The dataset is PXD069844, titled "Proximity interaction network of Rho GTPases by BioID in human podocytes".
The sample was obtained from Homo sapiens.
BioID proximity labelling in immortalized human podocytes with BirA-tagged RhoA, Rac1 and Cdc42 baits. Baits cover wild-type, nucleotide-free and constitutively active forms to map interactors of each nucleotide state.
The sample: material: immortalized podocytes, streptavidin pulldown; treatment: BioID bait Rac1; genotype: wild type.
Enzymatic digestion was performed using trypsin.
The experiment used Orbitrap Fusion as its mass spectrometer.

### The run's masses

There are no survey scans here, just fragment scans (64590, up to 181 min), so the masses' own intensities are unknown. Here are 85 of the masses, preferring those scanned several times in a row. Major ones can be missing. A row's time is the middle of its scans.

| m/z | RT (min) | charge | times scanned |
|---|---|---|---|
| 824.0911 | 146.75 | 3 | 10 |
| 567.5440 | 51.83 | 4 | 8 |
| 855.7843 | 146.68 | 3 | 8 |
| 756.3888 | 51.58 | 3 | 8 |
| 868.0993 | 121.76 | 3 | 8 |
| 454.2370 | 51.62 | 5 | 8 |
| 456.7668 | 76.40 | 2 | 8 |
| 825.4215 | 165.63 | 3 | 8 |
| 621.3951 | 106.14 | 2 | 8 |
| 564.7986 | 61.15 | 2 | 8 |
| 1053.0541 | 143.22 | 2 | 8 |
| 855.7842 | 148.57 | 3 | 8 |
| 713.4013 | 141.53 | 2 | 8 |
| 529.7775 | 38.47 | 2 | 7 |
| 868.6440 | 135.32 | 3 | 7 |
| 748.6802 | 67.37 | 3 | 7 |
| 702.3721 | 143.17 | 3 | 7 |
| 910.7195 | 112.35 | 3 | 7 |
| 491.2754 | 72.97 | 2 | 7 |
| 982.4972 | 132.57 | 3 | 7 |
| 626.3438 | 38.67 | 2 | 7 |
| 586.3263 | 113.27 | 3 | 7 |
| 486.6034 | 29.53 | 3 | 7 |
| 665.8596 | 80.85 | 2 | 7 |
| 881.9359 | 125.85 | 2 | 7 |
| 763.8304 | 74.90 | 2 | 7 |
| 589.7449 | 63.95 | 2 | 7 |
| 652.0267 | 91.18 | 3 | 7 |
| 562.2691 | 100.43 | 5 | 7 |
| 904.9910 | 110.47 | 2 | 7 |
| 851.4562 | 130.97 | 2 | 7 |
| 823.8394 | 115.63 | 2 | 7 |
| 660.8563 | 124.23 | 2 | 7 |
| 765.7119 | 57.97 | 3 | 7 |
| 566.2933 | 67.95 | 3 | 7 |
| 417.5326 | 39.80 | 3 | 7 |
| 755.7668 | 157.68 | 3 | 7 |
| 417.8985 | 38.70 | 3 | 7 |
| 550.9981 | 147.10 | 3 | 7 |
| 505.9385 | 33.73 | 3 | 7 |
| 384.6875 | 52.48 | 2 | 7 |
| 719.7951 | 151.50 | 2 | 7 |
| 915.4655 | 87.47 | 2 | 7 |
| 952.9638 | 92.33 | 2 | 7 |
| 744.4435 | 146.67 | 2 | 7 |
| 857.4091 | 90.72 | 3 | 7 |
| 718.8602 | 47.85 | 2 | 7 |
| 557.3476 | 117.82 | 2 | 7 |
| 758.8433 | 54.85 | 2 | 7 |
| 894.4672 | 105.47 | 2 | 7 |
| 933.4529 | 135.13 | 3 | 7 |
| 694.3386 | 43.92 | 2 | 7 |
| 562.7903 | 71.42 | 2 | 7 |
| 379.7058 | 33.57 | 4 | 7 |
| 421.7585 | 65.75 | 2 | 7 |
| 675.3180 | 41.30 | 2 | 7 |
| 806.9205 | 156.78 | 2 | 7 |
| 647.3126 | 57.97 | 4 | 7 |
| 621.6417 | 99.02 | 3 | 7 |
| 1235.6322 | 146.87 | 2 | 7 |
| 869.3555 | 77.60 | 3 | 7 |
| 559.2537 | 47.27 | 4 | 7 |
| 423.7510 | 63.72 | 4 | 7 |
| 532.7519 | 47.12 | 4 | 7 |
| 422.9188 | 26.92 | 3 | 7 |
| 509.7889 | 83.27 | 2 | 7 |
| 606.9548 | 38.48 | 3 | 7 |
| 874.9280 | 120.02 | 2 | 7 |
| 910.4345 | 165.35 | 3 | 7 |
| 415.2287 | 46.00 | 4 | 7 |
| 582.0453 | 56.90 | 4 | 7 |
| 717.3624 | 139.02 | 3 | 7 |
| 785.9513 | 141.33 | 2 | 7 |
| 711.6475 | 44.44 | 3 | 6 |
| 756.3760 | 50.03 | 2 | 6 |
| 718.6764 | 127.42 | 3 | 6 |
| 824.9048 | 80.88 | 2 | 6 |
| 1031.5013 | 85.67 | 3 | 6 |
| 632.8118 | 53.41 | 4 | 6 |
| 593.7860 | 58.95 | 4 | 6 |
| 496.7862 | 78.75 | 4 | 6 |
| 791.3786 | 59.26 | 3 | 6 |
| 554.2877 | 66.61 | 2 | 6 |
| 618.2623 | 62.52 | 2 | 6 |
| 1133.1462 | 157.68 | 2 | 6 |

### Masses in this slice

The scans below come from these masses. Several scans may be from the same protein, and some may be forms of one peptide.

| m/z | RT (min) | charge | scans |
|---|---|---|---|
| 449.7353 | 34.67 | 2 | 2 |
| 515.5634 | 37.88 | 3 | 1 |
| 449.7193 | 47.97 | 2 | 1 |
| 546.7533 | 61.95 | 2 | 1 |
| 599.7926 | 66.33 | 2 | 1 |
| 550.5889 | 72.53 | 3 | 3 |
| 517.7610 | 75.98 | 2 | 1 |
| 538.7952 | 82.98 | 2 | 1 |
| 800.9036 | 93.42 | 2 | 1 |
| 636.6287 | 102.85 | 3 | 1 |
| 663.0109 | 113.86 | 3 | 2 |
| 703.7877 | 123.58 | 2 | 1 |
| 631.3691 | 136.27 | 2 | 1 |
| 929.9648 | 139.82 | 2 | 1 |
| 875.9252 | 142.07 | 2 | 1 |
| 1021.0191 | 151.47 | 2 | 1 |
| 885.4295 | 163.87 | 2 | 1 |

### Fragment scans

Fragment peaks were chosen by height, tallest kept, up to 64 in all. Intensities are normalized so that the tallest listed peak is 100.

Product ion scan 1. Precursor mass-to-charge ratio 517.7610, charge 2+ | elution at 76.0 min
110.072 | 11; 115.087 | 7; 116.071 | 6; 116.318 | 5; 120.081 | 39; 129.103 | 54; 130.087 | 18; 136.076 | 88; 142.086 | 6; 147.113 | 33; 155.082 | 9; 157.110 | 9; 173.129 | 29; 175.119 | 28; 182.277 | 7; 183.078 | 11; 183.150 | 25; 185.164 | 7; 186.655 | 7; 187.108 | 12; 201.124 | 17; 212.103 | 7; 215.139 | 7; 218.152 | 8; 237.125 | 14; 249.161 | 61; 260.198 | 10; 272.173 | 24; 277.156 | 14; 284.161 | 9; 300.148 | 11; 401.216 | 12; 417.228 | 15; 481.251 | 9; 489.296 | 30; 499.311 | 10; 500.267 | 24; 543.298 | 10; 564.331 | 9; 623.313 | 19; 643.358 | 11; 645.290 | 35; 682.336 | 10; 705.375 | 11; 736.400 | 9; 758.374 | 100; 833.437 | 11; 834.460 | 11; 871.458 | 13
Peptide call: YLLEDEPR (0.99)
Source protein: RPA-related protein RADX (RADX, Q6NSI4)
Assignments:
immonium Y: 136.076
y1-H2O: 157.110
y1: 175.119
a2: 249.161
y2: 272.173
b2: 277.156
y3: 401.216
y5: 645.290
y6: 758.374
y7: 871.458

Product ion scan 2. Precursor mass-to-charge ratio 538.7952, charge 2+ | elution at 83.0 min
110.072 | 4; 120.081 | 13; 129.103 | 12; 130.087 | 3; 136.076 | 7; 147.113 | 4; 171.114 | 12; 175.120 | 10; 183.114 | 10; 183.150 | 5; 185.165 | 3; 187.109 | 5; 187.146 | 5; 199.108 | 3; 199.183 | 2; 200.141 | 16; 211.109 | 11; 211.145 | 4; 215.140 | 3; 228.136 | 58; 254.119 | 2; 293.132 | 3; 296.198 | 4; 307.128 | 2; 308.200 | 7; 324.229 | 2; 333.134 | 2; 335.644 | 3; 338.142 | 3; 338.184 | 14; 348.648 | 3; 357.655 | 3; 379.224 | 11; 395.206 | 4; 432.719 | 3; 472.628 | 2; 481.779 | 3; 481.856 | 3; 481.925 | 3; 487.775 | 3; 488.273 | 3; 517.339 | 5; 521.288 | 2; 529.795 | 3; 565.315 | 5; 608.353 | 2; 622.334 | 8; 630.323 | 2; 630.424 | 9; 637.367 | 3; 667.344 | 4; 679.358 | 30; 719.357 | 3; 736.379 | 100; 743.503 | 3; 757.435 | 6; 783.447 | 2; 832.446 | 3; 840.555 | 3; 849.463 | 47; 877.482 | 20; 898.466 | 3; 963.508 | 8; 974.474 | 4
Peptide call: LNIGGGGLGYR (0.99)
Source protein: ATP-dependent RNA helicase DDX42 (DDX42, Q86XP3)
Assignments:
immonium Y: 136.076
int. IG: 171.114
y1: 175.120
a2: 200.141
b2-NH3: 211.109
b2: 228.136
y2: 338.184
y3: 395.206
precursor-H2O^2+: 529.795
y5: 565.315
y6: 622.334
y7: 679.358
y8-NH3: 719.357
y8: 736.379
y9: 849.463
y10: 963.508

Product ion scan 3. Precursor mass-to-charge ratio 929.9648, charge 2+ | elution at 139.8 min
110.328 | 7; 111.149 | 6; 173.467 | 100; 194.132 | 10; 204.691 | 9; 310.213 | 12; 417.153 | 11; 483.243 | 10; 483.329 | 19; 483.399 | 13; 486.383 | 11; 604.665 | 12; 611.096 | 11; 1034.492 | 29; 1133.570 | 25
Peptide call: GEETPVIVGSALC(+58.01)ALEGR (0.60)
Source protein: Elongation factor Tu, mitochondrial (TUFM, P49411), if the peptide is right
Assignments:
int. PVI: 310.213
b4: 417.153
y10: 1034.492
y11: 1133.570

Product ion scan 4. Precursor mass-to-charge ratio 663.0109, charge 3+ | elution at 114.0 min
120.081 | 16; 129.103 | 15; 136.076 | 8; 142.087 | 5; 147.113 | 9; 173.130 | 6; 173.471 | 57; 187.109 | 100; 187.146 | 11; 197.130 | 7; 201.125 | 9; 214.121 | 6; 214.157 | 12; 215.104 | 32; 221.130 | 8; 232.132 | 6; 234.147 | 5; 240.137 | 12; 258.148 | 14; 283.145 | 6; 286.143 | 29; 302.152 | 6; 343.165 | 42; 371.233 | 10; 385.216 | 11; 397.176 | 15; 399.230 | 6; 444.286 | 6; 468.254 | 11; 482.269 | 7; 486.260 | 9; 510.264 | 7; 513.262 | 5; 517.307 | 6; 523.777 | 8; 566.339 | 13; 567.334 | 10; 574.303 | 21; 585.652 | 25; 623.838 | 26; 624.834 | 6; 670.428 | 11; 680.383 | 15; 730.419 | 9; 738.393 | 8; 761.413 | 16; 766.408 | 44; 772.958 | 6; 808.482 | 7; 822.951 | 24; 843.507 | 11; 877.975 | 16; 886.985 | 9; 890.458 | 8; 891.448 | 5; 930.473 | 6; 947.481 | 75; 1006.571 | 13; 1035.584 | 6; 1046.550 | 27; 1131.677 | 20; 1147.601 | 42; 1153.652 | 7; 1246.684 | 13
Peptide call: DVQIGDIVTVGEC(+58.01)RPLSK (0.99)
Source protein: Small ribosomal subunit protein uS17 (RPS11, P62280)
Assignments:
y1-H2O: 129.103
y1: 147.113
a2: 187.109
b2: 215.104
y2: 234.147
int. TVG-H2O: 240.137
int. TVG: 258.148
int. IGD: 286.143
b3: 343.165
int. GDIV: 385.216
int. IGDI: 399.230
y4: 444.286
y9^2+: 523.777
y10^2+: 574.303
y11^2+: 623.838
y12^2+: 680.383
y6: 761.413
y14^2+: 766.408
y15^2+: 822.951
y16-H2O^2+: 877.975
y16^2+: 886.985
y7: 890.458
y8: 947.481
y9: 1046.550
y10: 1147.601
y11: 1246.684

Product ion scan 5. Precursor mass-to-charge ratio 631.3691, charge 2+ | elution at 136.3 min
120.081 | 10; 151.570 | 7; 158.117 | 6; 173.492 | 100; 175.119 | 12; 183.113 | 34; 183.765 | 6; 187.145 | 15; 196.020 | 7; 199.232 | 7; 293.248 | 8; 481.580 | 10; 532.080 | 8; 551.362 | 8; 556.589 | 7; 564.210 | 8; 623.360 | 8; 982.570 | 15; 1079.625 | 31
Peptide call: HKIMLPPRNR (0.60)
Source protein: V-type proton ATPase catalytic subunit A (ATP6V1A, P38606), if the peptide is right
Assignments:
y1: 175.119
b5: 623.360

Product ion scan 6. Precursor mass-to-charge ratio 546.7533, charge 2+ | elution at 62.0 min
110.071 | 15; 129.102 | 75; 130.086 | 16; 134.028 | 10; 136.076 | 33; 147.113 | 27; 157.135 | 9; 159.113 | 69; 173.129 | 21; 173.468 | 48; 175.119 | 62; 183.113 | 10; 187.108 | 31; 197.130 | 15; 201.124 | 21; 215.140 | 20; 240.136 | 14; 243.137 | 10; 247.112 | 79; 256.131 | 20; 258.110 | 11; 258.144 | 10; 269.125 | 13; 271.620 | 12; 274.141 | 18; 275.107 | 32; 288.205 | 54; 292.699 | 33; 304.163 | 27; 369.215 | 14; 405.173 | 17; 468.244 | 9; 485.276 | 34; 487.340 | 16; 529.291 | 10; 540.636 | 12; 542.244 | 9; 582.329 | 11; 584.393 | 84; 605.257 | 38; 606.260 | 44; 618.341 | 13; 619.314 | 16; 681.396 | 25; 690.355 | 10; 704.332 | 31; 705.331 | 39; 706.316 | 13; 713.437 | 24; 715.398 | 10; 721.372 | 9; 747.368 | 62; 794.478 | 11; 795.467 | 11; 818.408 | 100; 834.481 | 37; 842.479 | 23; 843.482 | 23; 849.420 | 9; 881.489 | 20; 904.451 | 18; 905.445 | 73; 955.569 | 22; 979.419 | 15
Peptide call: LC(+58.01)AGASEDIR (0.99)
Source protein: Unconventional myosin-VI (MYO6, Q9UM54)
Assignments:
y1: 175.119
a2: 247.112
b2: 275.107
y2: 288.205
y5: 619.314
y6: 690.355
y7: 747.368
y8: 818.408
y9: 979.419

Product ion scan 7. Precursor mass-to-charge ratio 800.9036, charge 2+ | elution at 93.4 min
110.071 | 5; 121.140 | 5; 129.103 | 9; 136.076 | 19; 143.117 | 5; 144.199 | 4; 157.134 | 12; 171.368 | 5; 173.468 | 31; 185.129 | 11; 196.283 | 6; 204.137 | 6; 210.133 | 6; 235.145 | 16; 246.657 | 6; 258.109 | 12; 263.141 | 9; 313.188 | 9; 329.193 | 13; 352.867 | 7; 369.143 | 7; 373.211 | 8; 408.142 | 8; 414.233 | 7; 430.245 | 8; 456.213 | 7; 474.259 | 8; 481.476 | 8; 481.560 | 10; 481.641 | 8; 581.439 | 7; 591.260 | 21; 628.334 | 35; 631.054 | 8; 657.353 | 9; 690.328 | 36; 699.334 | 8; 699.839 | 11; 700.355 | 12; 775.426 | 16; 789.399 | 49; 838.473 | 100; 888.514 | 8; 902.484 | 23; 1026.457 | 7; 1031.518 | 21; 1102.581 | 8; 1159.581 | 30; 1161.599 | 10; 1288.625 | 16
Peptide call: ALQEGAEIVVC(+58.01)TPGR (0.99)
Source protein: ATP-dependent RNA helicase DDX42 (DDX42, Q86XP3)
Assignments:
a2: 157.134
b2: 185.129
int. EGA: 258.109
b3: 313.188
y3: 329.193
y4: 430.245
y5: 591.260
y6: 690.328
b7: 699.334
y13-H2O^2+: 699.839
y7: 789.399
y8: 902.484
y9: 1031.518
y11: 1159.581
y12: 1288.625
Likely co-fragmented peptide: GISQTNLITTVTPEK [z=2] - y3 373.211, y4 474.259, y7 775.426, y8 888.514

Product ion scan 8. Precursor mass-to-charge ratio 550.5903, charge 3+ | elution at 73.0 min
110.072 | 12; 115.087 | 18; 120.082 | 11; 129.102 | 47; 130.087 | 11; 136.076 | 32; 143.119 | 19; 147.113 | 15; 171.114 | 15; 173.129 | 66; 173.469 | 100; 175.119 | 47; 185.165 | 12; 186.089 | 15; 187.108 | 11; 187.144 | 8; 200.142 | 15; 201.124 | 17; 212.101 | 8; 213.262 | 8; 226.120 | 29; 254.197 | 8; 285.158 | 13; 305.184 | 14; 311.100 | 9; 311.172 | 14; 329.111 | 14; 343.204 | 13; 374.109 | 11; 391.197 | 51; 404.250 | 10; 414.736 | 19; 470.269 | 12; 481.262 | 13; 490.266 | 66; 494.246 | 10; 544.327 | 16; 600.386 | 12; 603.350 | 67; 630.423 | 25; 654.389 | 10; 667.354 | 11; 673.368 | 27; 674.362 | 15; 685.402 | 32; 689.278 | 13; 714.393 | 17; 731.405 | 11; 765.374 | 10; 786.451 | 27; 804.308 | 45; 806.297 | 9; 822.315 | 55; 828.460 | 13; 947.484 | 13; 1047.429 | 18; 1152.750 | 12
Peptide call: EYRPC(+58.01)DPQLVSER (0.99)
Source protein: Spectrin beta chain, non-erythrocytic 2 (SPTBN2, O15020)
Assignments:
immonium Y: 136.076
y1: 175.119
y3: 391.197
y7^2+: 414.736
y4: 490.266
y5: 603.350
b5-H2O: 689.278
y6: 731.405
b6-H2O: 804.308
b6: 822.315
y7: 828.460
b8: 1047.429

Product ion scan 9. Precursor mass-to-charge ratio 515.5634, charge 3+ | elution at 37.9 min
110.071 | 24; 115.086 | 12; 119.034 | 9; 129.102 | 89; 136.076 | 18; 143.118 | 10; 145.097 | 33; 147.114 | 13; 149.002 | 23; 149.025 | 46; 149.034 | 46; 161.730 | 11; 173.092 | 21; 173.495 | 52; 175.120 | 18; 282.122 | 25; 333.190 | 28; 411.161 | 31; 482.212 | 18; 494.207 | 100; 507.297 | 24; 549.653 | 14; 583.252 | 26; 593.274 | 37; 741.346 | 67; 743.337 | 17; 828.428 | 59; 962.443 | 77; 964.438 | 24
Peptide call: TASGHEPGGSAVC(+58.01)ASR (0.90)
Source protein: Pleckstrin homology domain-containing family N member 1 (PLEKHN1, Q494U1)
Assignments:
immonium H: 110.071
a2: 145.097
b2: 173.092
y1: 175.120
int. SGH: 282.122
y3: 333.190
y4: 494.207
b6: 583.252
y5: 593.274
y10: 962.443

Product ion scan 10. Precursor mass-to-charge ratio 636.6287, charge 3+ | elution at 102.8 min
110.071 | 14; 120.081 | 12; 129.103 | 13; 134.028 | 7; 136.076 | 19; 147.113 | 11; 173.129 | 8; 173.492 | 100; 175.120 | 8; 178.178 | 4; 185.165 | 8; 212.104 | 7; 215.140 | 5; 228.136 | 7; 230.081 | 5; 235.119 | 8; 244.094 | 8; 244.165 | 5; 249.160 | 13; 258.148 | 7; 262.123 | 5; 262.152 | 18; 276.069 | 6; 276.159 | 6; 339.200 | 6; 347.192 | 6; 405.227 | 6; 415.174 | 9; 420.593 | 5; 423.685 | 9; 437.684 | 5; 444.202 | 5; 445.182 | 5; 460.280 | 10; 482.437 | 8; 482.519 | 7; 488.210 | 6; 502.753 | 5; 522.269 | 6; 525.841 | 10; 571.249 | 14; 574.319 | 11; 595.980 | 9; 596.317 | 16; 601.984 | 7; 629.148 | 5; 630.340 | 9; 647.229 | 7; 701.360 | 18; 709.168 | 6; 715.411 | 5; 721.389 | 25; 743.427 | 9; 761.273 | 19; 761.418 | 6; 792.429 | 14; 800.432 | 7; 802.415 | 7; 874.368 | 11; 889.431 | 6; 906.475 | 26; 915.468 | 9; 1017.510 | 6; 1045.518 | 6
Peptide call: C(+58.01)NAHYNLQNAFNLAEK (0.99)
Source protein: Spectrin beta chain, non-erythrocytic 2 (SPTBN2, O15020)
Assignments:
immonium H: 110.071
immonium F: 120.081
y1-H2O: 129.103
a1: 134.028
immonium Y: 136.076
y1: 147.113
y2-H2O: 258.148
b2: 276.069
y2: 276.159
y3: 347.192
int. HYN: 415.174
b7^2+: 437.684
y4: 460.280
y5: 574.319
b5: 647.229
y6: 721.389
b6: 761.273
y7: 792.429
b7: 874.368
y8-NH3: 889.431
y8: 906.475
y9-NH3: 1017.510

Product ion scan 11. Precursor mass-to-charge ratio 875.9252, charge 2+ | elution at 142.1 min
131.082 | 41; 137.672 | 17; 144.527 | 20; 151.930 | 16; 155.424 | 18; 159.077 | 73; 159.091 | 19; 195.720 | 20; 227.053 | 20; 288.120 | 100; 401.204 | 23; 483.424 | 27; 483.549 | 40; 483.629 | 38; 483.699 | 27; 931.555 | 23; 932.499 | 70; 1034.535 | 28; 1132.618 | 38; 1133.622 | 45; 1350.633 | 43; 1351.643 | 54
Peptide call: SAELGC(+58.01)TVDEVESLIK (0.90)
Source protein: Spectrin beta chain, non-erythrocytic 2 (SPTBN2, O15020)
Assignments:
a2: 131.082
b2: 159.077
b3: 288.120
b4: 401.204
y8: 932.499
y10: 1132.618
y10 M+1: 1133.622
y12: 1350.633
y12 M+1: 1351.643

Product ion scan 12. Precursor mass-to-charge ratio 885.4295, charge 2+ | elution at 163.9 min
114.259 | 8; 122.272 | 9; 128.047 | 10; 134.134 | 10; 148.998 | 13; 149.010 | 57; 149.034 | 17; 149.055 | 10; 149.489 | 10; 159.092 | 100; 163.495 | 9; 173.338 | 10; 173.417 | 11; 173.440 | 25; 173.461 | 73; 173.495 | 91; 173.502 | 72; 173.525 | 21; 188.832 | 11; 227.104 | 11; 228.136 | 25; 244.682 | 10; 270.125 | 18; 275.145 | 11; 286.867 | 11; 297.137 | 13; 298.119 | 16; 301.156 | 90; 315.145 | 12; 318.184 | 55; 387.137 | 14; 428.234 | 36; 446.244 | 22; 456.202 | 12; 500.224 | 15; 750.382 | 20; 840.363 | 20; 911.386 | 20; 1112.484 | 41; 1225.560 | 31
Peptide call: C(+58.01)PQLGGPEASGGLVQWI (0.99)
Source protein: Pleckstrin homology domain-containing family N member 1 (PLEKHN1, Q494U1)
Assignments:
immonium W: 159.092
int. LGG: 228.136
y2: 318.184
b3: 387.137
y3-H2O: 428.234
y3: 446.244
b4: 500.224
b8: 840.363
b12: 1112.484
b13: 1225.560

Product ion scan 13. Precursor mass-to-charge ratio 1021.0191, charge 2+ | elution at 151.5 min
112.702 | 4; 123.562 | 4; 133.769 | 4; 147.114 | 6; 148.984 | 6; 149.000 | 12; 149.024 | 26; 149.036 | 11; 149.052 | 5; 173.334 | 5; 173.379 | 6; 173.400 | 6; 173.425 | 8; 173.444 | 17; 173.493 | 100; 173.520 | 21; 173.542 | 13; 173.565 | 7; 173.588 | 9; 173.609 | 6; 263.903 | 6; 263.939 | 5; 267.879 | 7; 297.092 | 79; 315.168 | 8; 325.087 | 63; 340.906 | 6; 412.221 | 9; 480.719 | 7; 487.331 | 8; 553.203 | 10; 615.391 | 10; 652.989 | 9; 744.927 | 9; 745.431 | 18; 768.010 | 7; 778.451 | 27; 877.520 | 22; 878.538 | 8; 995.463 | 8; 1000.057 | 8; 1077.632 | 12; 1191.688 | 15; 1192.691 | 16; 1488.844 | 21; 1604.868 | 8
Peptide call: C(+58.01)YLDPSLNSLVYQNILK (0.99)
Source protein: RPA-related protein RADX (RADX, Q6NSI4)
Assignments:
y1: 147.114
a2: 297.092
int. SLN: 315.168
b2: 325.087
int. PSLN: 412.221
y4: 487.331
b4: 553.203
y5: 615.391
y13^2+: 744.927
y6: 778.451
y7: 877.520
y9: 1077.632
y10: 1191.688
y10 M+1: 1192.691
y13: 1488.844

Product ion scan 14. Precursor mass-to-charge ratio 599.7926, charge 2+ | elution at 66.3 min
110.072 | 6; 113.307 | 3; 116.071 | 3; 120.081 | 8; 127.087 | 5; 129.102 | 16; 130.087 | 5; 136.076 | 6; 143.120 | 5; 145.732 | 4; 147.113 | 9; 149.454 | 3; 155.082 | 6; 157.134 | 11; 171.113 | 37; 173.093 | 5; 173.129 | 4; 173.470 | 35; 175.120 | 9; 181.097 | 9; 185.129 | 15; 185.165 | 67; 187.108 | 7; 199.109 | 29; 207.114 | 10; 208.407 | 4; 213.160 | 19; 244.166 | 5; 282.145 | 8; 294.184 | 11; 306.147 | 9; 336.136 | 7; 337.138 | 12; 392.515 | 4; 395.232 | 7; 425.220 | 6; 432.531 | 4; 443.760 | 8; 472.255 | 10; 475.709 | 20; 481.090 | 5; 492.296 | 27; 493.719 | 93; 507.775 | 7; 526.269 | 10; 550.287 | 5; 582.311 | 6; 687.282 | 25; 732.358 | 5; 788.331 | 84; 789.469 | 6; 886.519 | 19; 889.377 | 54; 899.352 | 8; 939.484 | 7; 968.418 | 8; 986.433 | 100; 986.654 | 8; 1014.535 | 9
Peptide call: VIPTTC(+58.01)TYSR (0.99)
Source protein: WD repeat-containing protein 70 (WDR70, Q9NW82)
Assignments:
immonium Y: 136.076
int. PT-CO: 171.113
y1: 175.120
int. PT-H2O: 181.097
a2: 185.165
int. PT: 199.109
b2: 213.160
y3: 425.220
y8^2+: 493.719
y4: 526.269
y5: 687.282
y6: 788.331
y7: 889.377
y8-H2O: 968.418
y8: 986.433

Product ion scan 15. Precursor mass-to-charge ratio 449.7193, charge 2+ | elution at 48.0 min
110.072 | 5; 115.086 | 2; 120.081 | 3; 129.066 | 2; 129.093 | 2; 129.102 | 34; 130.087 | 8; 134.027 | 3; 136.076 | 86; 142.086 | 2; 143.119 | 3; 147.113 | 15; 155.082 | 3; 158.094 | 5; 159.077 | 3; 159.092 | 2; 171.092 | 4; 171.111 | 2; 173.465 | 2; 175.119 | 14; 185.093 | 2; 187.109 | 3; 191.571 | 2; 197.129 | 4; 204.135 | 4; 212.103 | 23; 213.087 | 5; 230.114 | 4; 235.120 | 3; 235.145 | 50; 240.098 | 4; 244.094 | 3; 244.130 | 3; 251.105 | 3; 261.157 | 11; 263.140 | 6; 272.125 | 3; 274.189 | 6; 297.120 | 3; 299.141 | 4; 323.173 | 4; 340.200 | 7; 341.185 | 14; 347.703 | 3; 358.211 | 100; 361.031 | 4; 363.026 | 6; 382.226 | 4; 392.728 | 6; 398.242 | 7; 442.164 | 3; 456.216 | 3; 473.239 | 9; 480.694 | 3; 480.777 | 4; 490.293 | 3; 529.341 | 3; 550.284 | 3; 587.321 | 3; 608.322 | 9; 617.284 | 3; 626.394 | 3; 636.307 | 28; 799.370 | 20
Peptide call: VYYDPNK (0.99)
Source protein: WD repeat-containing protein 70 (WDR70, Q9NW82)
Assignments:
y1-H2O: 129.102
y1-NH3: 130.087
immonium Y: 136.076
y1: 147.113
int. DP-CO: 185.093
int. PN: 212.103
int. DP: 213.087
a2: 235.145
y2-NH3: 244.130
y2: 261.157
b2: 263.140
y3-H2O: 340.200
y3-NH3: 341.185
y3: 358.211
int. YYD: 442.164
y4-NH3: 456.216
y4: 473.239
y5: 636.307
y6: 799.370

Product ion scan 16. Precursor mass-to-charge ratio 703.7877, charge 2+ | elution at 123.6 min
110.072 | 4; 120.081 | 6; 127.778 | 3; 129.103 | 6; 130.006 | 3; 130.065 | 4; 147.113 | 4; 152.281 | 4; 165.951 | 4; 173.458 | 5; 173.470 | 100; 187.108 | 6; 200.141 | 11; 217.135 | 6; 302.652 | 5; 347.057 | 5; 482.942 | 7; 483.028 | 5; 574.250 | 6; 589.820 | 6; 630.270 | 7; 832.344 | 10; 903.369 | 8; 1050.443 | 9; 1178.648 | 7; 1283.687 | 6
Peptide call: GSDPFASDC(+58.01)FFR (0.90)
Source protein: Epidermal growth factor receptor substrate 15 (EPS15, P42566)
Assignments:
immonium F: 120.081
y9^2+: 574.250
y4: 630.270
y6: 832.344
y7: 903.369
y8: 1050.443

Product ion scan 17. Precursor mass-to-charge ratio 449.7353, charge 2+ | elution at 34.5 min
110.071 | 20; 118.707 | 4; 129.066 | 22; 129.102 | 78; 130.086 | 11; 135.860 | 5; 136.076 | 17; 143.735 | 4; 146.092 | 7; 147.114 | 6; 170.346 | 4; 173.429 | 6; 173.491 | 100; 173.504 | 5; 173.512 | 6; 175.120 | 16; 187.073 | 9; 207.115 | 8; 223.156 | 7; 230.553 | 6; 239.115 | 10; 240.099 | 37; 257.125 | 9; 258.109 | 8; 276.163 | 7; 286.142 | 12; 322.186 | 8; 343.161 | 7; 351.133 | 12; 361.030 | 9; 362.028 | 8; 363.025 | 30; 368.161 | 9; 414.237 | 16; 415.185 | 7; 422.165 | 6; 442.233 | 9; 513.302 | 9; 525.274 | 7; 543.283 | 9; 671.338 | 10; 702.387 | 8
Peptide call: unidentified

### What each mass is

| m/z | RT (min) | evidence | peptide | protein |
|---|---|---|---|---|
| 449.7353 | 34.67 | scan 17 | no label | - |
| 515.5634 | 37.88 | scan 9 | TASGHEPGGSAVC(+58.01)ASR | PLEKHN1 |
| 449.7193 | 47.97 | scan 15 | VYYDPNK | WDR70 |
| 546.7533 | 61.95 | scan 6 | LC(+58.01)AGASEDIR | MYO6 |
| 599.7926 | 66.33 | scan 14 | VIPTTC(+58.01)TYSR | WDR70 |
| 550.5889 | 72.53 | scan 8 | EYRPC(+58.01)DPQLVSER | SPTBN2 |
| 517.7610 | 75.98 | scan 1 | YLLEDEPR | RADX |
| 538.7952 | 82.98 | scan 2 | LNIGGGGLGYR | DDX42 |
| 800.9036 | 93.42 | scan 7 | ALQEGAEIVVC(+58.01)TPGR | DDX42 |
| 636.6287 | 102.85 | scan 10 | C(+58.01)NAHYNLQNAFNLAEK | SPTBN2 |
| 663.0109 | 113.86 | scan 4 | DVQIGDIVTVGEC(+58.01)RPLSK | RPS11 |
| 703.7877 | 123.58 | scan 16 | GSDPFASDC(+58.01)FFR | EPS15 |
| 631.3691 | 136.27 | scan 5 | HKIMLPPRNR (uncertain) | ATP6V1A, if the peptide is right |
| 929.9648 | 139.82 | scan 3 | GEETPVIVGSALC(+58.01)ALEGR (uncertain) | TUFM, if the peptide is right |
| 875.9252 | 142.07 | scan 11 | SAELGC(+58.01)TVDEVESLIK | SPTBN2 |
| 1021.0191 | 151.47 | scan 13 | C(+58.01)YLDPSLNSLVYQNILK | RADX |
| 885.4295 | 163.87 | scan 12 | C(+58.01)PQLGGPEASGGLVQWI | PLEKHN1 |

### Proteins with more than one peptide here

- Scans 1 and 13: 2 peptides of RPA-related protein RADX (RADX, Q6NSI4). These scans cover residues 77-84 and 108-124 of its 855 residues.
- Scans 2 and 7: 2 peptides of ATP-dependent RNA helicase DDX42 (DDX42, Q86XP3). These scans cover residues 372-386 and 651-661 of its 938 residues.
- Scans 8, 10 and 11: 3 peptides of Spectrin beta chain, non-erythrocytic 2 (SPTBN2, O15020). These scans cover residues 231-246, 603-615 and 2038-2053 of its 2390 residues.
- Scans 9 and 12: 2 peptides of Pleckstrin homology domain-containing family N member 1 (PLEKHN1, Q494U1). These scans cover residues 212-227 and 595-611 of its 611 residues.
- Scans 14 and 15: 2 peptides of WD repeat-containing protein 70 (WDR70, Q9NW82). These scans cover residues 333-342 and 497-503 of its 654 residues.